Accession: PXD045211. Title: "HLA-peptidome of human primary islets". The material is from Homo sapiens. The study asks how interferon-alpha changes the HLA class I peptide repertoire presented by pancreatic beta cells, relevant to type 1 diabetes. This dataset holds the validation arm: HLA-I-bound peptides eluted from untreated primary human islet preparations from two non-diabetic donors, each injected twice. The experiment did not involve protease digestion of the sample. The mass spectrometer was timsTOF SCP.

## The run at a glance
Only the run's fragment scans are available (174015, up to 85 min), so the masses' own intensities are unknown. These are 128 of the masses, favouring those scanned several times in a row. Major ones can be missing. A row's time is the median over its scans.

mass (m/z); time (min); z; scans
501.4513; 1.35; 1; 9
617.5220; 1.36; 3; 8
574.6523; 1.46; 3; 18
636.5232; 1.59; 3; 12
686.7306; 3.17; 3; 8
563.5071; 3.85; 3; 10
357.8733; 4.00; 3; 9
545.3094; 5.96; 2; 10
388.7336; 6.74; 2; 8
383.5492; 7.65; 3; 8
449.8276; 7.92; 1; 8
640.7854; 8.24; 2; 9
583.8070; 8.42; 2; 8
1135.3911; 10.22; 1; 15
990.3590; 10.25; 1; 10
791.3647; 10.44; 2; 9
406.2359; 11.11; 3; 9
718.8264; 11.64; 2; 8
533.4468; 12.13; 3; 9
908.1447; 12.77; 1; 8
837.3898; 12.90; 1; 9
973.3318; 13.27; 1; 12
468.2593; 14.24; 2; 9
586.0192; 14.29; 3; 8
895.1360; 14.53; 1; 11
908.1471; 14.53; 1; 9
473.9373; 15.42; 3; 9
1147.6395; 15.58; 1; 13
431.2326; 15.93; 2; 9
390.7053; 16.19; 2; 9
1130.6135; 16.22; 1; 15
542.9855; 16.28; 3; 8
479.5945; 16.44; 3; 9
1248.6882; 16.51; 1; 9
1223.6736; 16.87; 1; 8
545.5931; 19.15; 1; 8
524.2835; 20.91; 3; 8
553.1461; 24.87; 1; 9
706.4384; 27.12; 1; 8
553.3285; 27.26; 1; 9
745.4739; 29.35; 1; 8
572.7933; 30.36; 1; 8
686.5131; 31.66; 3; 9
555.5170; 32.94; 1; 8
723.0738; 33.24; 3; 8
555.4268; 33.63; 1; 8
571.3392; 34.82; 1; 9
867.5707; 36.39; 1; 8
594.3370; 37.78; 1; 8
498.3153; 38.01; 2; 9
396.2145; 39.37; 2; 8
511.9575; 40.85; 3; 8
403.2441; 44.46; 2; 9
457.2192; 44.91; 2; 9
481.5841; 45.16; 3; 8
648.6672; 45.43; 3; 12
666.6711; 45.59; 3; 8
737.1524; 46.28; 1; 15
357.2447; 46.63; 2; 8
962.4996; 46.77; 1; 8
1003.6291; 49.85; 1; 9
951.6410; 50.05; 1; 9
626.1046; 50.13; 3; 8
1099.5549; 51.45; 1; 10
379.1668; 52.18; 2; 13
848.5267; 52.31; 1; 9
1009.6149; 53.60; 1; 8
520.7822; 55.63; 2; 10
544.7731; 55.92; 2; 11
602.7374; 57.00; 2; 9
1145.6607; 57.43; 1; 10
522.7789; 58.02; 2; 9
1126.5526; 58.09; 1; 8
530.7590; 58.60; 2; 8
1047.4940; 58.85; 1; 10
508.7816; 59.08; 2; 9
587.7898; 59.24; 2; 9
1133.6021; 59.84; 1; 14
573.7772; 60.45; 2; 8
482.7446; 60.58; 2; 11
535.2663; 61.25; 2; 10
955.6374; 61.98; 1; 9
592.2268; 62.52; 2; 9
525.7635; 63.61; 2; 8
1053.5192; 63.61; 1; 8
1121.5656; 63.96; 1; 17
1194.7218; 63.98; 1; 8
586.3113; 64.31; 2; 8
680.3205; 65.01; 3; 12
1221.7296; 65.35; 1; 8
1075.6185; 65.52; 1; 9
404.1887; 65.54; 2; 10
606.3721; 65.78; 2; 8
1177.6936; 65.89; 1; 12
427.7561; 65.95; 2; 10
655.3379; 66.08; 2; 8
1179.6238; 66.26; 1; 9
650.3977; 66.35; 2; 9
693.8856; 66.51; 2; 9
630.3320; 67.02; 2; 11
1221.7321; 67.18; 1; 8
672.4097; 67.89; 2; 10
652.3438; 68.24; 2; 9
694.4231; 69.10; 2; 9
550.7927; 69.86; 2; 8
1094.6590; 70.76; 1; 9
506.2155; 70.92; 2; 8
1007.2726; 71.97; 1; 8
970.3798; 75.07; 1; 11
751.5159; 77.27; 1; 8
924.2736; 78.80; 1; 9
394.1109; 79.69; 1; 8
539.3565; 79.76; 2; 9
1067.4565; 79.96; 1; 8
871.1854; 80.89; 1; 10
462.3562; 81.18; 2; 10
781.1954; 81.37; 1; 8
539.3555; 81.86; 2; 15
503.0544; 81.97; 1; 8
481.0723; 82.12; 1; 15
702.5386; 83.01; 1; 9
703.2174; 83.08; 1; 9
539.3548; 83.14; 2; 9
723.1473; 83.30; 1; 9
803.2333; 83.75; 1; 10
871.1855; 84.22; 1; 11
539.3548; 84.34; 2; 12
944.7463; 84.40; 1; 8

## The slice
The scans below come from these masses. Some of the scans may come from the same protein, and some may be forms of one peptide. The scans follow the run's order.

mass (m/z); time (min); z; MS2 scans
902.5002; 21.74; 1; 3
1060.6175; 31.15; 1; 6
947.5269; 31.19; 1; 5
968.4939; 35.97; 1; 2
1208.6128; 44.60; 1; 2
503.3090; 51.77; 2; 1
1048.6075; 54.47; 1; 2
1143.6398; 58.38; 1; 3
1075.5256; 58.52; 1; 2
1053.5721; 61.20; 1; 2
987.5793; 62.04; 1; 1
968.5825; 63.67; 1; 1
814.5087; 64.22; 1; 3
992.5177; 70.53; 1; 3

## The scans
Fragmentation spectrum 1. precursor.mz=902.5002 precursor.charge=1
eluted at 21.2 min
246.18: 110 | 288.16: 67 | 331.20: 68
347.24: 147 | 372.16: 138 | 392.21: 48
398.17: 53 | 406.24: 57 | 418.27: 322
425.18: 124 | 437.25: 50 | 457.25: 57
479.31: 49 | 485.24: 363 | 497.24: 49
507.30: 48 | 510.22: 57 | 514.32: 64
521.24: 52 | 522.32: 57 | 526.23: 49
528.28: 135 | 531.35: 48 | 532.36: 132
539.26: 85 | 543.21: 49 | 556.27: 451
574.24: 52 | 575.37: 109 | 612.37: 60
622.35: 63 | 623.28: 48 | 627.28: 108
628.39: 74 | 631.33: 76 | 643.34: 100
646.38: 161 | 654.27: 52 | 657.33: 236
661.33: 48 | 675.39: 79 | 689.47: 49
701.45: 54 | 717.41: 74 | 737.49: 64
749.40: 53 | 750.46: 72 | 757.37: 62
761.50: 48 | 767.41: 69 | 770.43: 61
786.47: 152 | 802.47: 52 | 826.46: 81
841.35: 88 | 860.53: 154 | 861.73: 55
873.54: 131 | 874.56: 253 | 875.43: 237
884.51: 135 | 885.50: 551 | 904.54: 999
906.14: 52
First choice: GQADLATKV
Reliability: confident, 99%
Fragment assignments: 246.18 y2, 347.24 y3, 418.27 y4, 531.35 y5, 646.38 y6, 717.41 y7, 372.16 b4, 485.24 b5, 556.27 b6, 657.33 b7, 514.32 y5-NH3, 539.26 b6-NH3, 767.41 b8-H2O, 528.28 a6

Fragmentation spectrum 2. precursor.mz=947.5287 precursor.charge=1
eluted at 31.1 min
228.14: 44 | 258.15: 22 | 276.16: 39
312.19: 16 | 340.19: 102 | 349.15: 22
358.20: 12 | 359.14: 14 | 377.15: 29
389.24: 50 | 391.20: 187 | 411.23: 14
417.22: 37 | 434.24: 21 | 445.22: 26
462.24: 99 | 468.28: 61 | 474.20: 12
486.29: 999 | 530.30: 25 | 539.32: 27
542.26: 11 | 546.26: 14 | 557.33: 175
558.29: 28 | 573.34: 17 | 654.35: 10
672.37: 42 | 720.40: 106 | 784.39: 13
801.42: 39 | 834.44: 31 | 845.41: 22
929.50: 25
First choice: LNYAPLEK
Reliability: confident, 99%
Fragment assignments: 276.16 y2, 389.24 y3, 486.29 y4, 557.33 y5, 720.40 y6, 834.44 y7, 228.14 b2, 391.20 b3, 462.24 b4, 672.37 b6, 801.42 b7, 258.15 y2-H2O, 468.28 y4-H2O, 539.32 y5-H2O, 542.26 b5-NH3, 784.39 b7-NH3, 434.24 a4, 340.19 int PLE, 349.15 int NYA, 411.23 int APLE

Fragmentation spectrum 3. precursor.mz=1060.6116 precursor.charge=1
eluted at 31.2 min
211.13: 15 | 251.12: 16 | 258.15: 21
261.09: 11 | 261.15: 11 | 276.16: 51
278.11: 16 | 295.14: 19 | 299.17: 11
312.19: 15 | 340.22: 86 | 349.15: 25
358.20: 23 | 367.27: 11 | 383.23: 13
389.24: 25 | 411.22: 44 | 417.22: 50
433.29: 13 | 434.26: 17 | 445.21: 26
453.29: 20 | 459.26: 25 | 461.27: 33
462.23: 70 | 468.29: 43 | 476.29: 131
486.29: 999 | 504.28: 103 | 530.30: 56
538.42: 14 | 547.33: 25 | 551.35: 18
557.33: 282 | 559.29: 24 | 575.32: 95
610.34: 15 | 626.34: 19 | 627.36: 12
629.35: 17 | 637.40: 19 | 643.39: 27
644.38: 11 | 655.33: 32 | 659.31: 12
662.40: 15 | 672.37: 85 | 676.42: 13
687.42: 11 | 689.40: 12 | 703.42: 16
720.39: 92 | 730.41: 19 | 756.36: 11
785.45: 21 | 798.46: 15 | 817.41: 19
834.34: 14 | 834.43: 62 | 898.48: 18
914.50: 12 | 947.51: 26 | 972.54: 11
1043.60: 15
Relative to scan 2, this peptide measures about 113.08 Da heavier. Shared peaks include scan 2's y2, y3, y4, y5, y6 and y7. Shifted by that mass: that scan's b3 to 504.28 (b4 here), b4 to 575.32 (b5 here), b6 to 785.45 (b7 here), b7 to 914.50 (b8 here).
First choice: LLNYAPLEK
Reliability: confident, 99%
Fragment assignments: 276.16 y2, 389.24 y3, 486.29 y4, 557.33 y5, 720.39 y6, 834.43 y7, 947.51 y8, 504.28 b4, 575.32 b5, 672.37 b6, 785.45 b7, 914.50 b8, 468.29 y4-H2O, 817.41 y7-NH3, 476.29 a4, 547.33 a5, 644.38 a6, 278.11 int NY, 349.15 int NYA, 411.22 int APLE, 462.23 int LNYA

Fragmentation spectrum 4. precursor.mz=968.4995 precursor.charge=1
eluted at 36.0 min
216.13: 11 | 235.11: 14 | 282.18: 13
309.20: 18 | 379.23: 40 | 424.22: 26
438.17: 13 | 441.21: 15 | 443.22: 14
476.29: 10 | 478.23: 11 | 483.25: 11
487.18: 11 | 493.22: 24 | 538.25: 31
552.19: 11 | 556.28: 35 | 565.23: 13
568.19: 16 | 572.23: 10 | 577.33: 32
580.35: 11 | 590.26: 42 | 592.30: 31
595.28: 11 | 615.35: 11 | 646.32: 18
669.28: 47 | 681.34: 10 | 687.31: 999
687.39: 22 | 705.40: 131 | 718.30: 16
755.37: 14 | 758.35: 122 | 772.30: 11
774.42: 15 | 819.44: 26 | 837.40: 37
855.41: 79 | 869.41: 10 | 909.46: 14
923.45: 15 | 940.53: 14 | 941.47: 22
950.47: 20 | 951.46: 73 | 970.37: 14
First choice: LPAPPTQNM
Reliability: confident, 99%
Fragment assignments: 590.26 y5, 687.31 y6, 758.35 y7, 855.41 y8, 282.18 b3, 379.23 b4, 476.29 b5, 577.33 b6, 705.40 b7, 819.44 b8, 837.40 y8-H2O, 687.39 b7-H2O, 950.47 precursor-H2O, 951.46 precursor-NH3, 424.22 int PPTQ, 441.21 int PTQN, 592.30 int PAPPTQ

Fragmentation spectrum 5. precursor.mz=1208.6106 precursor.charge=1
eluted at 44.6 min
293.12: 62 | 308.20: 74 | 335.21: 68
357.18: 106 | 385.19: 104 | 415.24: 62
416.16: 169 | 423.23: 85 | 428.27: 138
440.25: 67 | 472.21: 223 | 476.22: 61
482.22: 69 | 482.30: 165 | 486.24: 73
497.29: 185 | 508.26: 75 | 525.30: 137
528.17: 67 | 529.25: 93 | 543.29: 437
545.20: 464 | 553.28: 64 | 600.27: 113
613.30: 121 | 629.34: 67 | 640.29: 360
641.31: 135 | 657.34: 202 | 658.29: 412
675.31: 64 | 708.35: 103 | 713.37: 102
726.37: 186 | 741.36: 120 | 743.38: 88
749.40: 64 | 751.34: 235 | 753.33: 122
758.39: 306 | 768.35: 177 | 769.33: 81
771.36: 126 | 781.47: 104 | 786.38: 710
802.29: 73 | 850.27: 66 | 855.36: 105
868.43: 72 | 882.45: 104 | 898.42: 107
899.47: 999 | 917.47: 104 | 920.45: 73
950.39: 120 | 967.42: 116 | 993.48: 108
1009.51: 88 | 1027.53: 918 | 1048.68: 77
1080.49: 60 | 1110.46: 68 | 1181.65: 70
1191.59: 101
First choice: KLWDNELQY
Reliability: confident, 99%
Fragment assignments: 423.23 y3, 967.42 y7, 1080.49 y8, 428.27 b3, 543.29 b4, 657.34 b5, 786.38 b6, 899.47 b7, 1027.53 b8, 950.39 y7-NH3, 882.45 b7-NH3, 1009.51 b8-H2O, 629.34 a5, 758.39 a6, 357.18 int NEL, 416.16 int WDN, 472.21 int DNEL, 529.25 int LWDN, 545.20 int WDNE

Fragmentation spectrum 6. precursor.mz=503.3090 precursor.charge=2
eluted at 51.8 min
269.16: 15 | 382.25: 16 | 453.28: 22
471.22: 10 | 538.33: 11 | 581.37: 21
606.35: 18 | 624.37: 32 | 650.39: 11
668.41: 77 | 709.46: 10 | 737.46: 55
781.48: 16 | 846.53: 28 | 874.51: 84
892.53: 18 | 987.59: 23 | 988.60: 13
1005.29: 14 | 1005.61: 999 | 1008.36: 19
First choice: [Gln->pyro-Glu]-QLISKAIHL
Reliability: confident, 99%
Fragment assignments: 269.16 y2, 382.25 y3, 453.28 y4, 581.37 y5, 668.41 y6, 781.48 y7, 624.37 b6, 737.46 b7, 874.51 b8, 650.39 y6-H2O, 606.35 b6-H2O, 709.46 a7, 846.53 a8, 1005.61 precursor

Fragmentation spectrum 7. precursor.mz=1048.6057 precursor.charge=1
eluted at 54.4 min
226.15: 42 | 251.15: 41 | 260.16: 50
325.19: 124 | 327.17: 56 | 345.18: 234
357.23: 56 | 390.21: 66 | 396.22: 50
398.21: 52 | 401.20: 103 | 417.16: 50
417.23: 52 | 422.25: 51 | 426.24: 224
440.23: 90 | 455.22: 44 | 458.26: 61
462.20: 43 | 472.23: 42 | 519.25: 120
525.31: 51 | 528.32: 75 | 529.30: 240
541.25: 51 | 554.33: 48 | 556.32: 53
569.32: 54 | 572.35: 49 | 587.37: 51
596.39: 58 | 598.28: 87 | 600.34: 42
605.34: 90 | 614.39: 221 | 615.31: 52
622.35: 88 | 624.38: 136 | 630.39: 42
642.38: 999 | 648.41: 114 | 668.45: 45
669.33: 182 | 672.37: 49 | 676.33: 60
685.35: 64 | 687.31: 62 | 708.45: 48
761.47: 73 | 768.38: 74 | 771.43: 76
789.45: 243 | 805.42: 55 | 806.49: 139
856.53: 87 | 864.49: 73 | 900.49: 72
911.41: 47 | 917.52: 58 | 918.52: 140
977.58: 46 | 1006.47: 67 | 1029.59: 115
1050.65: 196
First choice: AITDKIFQI
Reliability: confident, 99%
Fragment assignments: 260.16 y2, 648.41 y5, 864.49 y7, 977.58 y8, 401.20 b4, 529.30 b5, 642.38 b6, 789.45 b7, 917.52 b8, 624.38 b6-H2O, 771.43 b7-H2O, 900.49 b8-NH3, 614.39 a6, 761.47 a7, 327.17 int TDK-H2O, 345.18 int TDK, 458.26 int ITDK

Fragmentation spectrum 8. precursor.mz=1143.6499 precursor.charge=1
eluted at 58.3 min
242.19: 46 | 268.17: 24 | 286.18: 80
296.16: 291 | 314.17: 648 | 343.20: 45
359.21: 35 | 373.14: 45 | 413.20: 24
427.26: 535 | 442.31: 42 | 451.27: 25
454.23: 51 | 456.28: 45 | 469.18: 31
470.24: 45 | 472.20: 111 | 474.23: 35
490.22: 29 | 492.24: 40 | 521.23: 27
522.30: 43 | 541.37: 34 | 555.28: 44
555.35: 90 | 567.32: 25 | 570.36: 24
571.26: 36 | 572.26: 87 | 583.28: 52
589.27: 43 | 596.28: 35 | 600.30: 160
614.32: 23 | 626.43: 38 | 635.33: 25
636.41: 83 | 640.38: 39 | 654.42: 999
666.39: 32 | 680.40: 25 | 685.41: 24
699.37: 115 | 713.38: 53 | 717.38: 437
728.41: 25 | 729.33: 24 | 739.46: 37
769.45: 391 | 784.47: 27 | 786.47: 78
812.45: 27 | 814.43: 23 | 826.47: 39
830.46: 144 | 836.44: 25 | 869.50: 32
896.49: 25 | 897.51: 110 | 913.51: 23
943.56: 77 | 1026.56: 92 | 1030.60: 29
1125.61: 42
First choice: [Acetyl]-ASLLKVDQEV
Reliability: probable, 90%
Fragment assignments: 490.22 y4, 589.27 y5, 717.38 y6, 830.46 y7, 943.56 y8, 1030.60 y9, 314.17 b3, 427.26 b4, 555.35 b5, 654.42 b6, 769.45 b7, 897.51 b8, 1026.56 b9, 472.20 y4-H2O, 571.26 y5-H2O, 572.26 y5-NH3, 699.37 y6-H2O, 812.45 y7-H2O, 636.41 b6-H2O, 286.18 a3, 626.43 a6, 869.50 a8, 1125.61 precursor-H2O, 242.19 int LK, 343.20 int KVD, 373.14 int DQE, 442.31 int SLLK, 456.28 int LKVD

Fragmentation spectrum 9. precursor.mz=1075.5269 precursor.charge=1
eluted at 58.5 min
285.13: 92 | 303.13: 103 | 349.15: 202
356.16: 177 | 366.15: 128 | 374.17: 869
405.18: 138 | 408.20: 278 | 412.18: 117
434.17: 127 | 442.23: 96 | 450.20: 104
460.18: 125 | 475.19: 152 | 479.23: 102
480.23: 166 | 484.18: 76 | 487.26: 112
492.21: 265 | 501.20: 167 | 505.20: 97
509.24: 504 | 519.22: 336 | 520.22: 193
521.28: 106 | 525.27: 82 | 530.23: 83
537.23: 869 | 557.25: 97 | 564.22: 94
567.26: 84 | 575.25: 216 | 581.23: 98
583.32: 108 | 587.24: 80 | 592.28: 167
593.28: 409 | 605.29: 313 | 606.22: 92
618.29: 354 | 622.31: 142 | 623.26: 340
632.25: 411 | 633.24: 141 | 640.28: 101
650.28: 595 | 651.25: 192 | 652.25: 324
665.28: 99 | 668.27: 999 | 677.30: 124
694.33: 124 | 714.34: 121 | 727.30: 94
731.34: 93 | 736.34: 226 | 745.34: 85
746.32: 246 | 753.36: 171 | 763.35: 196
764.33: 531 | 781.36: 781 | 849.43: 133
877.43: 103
First choice: STNAYMLIY
Reliability: confident, 99%
Fragment assignments: 303.13 b3, 374.17 b4, 537.23 b5, 668.27 b6, 781.36 b7, 521.28 y4-H2O, 356.16 b4-H2O, 519.22 b5-H2O, 651.25 b6-NH3, 763.35 b7-H2O, 764.33 b7-NH3, 877.43 b8-NH3, 509.24 a5, 640.28 a6, 753.36 a7, 349.15 int NAY, 366.15 int AYM, 408.20 int YML, 450.20 int TNAY, 479.23 int AYML, 520.22 b5-H2O M+1

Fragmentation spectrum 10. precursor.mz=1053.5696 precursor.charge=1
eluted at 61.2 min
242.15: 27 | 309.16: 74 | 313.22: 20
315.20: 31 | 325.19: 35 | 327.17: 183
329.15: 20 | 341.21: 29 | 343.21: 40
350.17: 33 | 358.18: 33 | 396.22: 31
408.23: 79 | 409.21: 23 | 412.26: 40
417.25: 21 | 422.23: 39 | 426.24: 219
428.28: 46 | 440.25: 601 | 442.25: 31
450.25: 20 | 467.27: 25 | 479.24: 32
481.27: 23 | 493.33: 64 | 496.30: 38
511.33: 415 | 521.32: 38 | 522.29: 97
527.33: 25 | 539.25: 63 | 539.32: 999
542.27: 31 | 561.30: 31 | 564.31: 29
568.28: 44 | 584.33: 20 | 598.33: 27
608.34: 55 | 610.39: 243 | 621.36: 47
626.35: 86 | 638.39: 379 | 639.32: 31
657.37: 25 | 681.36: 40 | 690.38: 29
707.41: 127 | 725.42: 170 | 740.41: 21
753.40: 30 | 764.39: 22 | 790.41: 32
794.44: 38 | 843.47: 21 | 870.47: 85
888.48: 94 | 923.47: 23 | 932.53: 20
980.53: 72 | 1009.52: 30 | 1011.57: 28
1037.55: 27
First choice: VPTQLVSYF
Reliability: confident, 99%
Fragment assignments: 329.15 y2, 426.24 b4, 539.32 b5, 638.39 b6, 725.42 b7, 888.48 b8, 408.23 b4-H2O, 409.21 b4-NH3, 521.32 b5-H2O, 522.29 b5-NH3, 621.36 b6-NH3, 707.41 b7-H2O, 870.47 b8-H2O, 511.33 a5, 610.39 a6, 242.15 int QL, 309.16 int PTQ-H2O, 327.17 int PTQ, 341.21 int QLV, 350.17 int VSY, 440.25 int PTQL, 626.35 int PTQLVS

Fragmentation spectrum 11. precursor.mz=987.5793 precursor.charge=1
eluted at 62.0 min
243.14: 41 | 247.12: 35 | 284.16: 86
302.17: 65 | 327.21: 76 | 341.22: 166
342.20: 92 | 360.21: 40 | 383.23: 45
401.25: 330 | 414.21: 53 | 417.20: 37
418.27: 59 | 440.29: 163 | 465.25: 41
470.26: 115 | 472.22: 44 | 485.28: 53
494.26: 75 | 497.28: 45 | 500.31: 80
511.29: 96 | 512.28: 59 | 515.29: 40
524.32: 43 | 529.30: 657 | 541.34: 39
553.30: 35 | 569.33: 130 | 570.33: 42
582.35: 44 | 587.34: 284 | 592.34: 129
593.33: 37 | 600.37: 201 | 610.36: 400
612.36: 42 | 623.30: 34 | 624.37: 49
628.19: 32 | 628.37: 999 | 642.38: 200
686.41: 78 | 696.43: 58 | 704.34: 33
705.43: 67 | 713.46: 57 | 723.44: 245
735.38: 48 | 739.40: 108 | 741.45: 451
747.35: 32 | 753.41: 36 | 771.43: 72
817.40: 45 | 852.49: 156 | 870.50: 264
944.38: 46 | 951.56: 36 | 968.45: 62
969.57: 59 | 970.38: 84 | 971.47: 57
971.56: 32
First choice: STIVQVLEV
Reliability: confident, 99%
Fragment assignments: 247.12 y2, 360.21 y3, 587.34 y5, 686.41 y6, 302.17 b3, 401.25 b4, 529.30 b5, 628.37 b6, 741.45 b7, 870.50 b8, 342.20 y3-H2O, 569.33 y5-H2O, 383.23 b4-H2O, 511.29 b5-H2O, 512.28 b5-NH3, 610.36 b6-H2O, 723.44 b7-H2O, 852.49 b8-H2O, 600.37 a6, 713.46 a7, 969.57 precursor-H2O, 243.14 int LE, 327.21 int VQV, 341.22 int IVQ, 440.29 int IVQV, 470.26 int QVLE, 570.33 y5-H2O M+1

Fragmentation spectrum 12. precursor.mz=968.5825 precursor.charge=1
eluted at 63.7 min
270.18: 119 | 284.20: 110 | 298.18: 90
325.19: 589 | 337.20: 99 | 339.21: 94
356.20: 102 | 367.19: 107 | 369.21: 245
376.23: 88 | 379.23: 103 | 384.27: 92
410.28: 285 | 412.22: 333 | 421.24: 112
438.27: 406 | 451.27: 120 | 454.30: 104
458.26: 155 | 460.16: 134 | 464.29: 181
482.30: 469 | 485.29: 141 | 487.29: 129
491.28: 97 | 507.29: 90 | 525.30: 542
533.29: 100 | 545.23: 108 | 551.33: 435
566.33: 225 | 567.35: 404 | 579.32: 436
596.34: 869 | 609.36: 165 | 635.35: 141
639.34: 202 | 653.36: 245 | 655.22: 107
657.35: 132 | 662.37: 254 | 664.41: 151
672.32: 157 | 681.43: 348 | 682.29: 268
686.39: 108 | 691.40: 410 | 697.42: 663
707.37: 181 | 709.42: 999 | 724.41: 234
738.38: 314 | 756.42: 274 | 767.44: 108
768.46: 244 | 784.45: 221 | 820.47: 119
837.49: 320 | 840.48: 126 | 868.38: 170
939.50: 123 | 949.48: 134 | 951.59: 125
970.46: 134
First choice: ALSPINIQL
Reliability: probable, 90%
Other contenders: PSLALNIIQ [unlikely, 5%]
Fragment assignments for the leading candidate: 487.29 y4, 697.42 y6, 784.45 y7, 369.21 b4, 482.30 b5, 596.34 b6, 709.42 b7, 837.49 b8, 767.44 y7-NH3, 464.29 b5-H2O, 579.32 b6-NH3, 454.30 a5, 681.43 a7, 298.18 int LSP, 325.19 int PIN, 412.22 int SPIN, 438.27 int PINI, 566.33 int PINIQ

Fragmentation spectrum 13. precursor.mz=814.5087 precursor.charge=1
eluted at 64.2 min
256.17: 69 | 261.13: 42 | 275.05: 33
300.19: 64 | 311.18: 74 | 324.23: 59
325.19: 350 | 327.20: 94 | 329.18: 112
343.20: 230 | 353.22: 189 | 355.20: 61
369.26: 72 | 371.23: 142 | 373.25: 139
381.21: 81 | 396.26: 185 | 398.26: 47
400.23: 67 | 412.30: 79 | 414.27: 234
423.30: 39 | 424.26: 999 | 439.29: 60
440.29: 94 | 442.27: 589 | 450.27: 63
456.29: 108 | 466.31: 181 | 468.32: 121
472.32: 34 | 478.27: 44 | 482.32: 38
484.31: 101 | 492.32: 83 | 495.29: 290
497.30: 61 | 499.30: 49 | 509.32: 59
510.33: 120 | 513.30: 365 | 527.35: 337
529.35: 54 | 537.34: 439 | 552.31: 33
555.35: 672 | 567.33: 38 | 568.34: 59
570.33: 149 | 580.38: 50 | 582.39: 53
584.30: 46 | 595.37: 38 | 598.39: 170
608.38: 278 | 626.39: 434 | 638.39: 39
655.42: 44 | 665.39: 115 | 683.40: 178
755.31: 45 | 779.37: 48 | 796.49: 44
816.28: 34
First choice: LAASVALAV
Reliability: unlikely, 30%
Other contenders: SVLAAALGL [unlikely, 30%]; ALASVLAGL [unlikely, 25%]
Fragment assignments for the leading candidate: 373.25 y4, 472.32 y5, 256.17 b3, 343.20 b4, 442.27 b5, 513.30 b6, 626.39 b7, 683.40 y8-H2O, 325.19 b4-H2O, 424.26 b5-H2O, 495.29 b6-H2O, 608.38 b7-H2O, 414.27 a5, 598.39 a7, 796.49 precursor-H2O, 329.18 int AASV, 371.23 int SVAL

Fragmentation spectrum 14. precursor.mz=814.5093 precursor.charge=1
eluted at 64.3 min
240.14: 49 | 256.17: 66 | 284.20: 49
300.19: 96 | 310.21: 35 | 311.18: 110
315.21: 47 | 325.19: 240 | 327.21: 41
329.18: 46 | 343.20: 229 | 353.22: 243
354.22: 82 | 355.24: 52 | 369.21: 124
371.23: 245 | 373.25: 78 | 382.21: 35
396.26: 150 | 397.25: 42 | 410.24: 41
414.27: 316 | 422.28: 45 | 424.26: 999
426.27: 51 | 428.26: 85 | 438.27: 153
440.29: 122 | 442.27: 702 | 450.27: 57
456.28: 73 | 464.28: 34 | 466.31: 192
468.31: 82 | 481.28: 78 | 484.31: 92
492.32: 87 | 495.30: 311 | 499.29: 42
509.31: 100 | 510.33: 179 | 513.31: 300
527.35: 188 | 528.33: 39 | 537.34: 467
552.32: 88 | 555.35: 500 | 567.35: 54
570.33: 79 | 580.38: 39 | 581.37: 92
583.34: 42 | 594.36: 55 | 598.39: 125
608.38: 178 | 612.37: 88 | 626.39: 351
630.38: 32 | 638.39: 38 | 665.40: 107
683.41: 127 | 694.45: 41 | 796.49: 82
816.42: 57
First choice: LAVSALGAI
Reliability: possible, 55%
Other contenders: AIVSAIQI [unlikely, 15%]; ALASVLAGL [unlikely, 10%]; LAASVALAV [unlikely, 5%]
Fragment assignments for the leading candidate: 373.25 y4, 630.38 y7, 284.20 b3, 371.23 b4, 442.27 b5, 555.35 b6, 612.37 b7, 683.41 b8, 355.24 y4-H2O, 513.31 y6-H2O, 353.22 b4-H2O, 424.26 b5-H2O, 537.34 b6-H2O, 594.36 b7-H2O, 665.40 b8-H2O, 414.27 a5, 527.35 a6, 796.49 precursor-H2O, 329.18 int AVSA, 354.22 b4-H2O M+1

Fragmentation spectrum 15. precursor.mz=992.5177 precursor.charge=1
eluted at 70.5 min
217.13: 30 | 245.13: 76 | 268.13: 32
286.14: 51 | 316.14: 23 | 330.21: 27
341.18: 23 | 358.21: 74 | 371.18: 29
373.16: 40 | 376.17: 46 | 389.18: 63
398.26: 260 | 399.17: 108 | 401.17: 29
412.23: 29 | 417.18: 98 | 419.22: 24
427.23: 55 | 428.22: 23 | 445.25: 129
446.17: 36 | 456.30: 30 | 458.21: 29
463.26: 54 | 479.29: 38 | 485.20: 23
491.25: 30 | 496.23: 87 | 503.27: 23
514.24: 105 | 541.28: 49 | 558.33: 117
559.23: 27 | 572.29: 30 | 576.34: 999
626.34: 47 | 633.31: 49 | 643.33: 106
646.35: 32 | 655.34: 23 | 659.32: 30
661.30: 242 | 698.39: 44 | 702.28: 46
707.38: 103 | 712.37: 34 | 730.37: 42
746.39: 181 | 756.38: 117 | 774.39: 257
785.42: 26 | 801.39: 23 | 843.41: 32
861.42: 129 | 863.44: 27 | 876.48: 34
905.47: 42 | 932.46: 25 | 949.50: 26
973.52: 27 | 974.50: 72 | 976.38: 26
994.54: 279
First choice: SPTMPFLSL
Reliability: confident, 99%
Fragment assignments: 479.29 y4, 576.34 y5, 707.38 y6, 905.47 y8, 286.14 b3, 417.18 b4, 661.30 b6, 774.39 b7, 861.42 b8, 558.33 y5-H2O, 399.17 b4-H2O, 496.23 b5-H2O, 756.38 b7-H2O, 843.41 b8-H2O, 389.18 a4, 633.31 a6, 746.39 a7, 974.50 precursor-H2O, 217.13 int PF-CO, 245.13 int PF, 358.21 int PFL, 376.17 int MPF, 445.25 int PFLS

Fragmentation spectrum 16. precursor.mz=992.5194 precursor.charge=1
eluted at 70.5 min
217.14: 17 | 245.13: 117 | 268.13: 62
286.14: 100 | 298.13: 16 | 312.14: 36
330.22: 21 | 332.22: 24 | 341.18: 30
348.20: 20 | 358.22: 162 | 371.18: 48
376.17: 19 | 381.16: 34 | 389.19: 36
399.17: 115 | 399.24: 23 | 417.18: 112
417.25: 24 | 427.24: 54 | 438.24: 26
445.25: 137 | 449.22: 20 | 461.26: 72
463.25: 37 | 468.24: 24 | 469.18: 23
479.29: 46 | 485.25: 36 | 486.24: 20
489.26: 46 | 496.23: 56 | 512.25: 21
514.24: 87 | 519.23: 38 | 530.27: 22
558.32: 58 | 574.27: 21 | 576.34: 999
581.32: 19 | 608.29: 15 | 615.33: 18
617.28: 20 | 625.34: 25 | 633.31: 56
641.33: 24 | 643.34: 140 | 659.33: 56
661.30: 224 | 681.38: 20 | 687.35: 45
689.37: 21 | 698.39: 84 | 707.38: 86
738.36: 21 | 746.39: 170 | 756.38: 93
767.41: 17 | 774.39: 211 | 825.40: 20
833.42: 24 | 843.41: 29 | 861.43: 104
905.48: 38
The same precursor as scan 15 and at about the same time. The peaks in common include scan 15's b4, b6, b7, b8, y4, y5, y6 and y8.
First choice: SPTMPFLSL
Reliability: confident, 99%
Fragment assignments: 332.22 y3, 479.29 y4, 576.34 y5, 707.38 y6, 905.48 y8, 286.14 b3, 417.18 b4, 514.24 b5, 661.30 b6, 774.39 b7, 861.43 b8, 558.32 y5-H2O, 689.37 y6-H2O, 399.17 b4-H2O, 496.23 b5-H2O, 756.38 b7-H2O, 843.41 b8-H2O, 389.19 a4, 486.24 a5, 633.31 a6, 746.39 a7, 833.42 a8, 217.14 int PF-CO, 245.13 int PF, 348.20 int FLS, 358.22 int PFL, 376.17 int MPF, 445.25 int PFLS, 489.26 int MPFL, 574.27 int PTMPF, 687.35 int PTMPFL

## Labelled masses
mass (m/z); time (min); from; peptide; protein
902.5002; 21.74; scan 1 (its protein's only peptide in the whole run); GQADLATKV; FAM120C (rests on one peptide)
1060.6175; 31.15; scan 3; LLNYAPLEK; POLR2L
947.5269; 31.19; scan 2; LNYAPLEK; POLR2L
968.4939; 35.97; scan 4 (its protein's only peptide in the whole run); LPAPPTQNM; SS18L1 (or a close relative) (rests on one peptide)
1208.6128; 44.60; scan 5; KLWDNELQY; FNTA
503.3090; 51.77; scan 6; [Gln->pyro-Glu]-QLISKAIHL; USP47
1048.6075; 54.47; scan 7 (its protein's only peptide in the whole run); AITDKIFQI; PGM1 (rests on one peptide)
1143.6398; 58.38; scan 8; [Acetyl]-ASLLKVDQEV; PSME3
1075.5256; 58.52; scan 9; STNAYMLIY; USP47
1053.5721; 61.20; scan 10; VPTQLVSYF; CPNE1
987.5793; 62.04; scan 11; STIVQVLEV; URB1
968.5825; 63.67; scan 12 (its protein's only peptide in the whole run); ALSPINIQL; WDPCP (rests on one peptide)
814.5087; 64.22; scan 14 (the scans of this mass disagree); LAVSALGAI (uncertain); -
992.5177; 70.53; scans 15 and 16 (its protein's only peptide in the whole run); SPTMPFLSL; TICAM1 (rests on one peptide)

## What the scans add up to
- Scans 2 and 3: 2 peptides of DNA-directed RNA polymerases I, II, and III subunit RPABC5 (POLR2L, P62875). These scans cover residues 59-67 of its 67 residues.
- Scans 6 and 9: 2 peptides of Ubiquitin carboxyl-terminal hydrolase 47 (USP47, Q96K76). These scans cover residues 553-561 and 747-755 of its 1375 residues.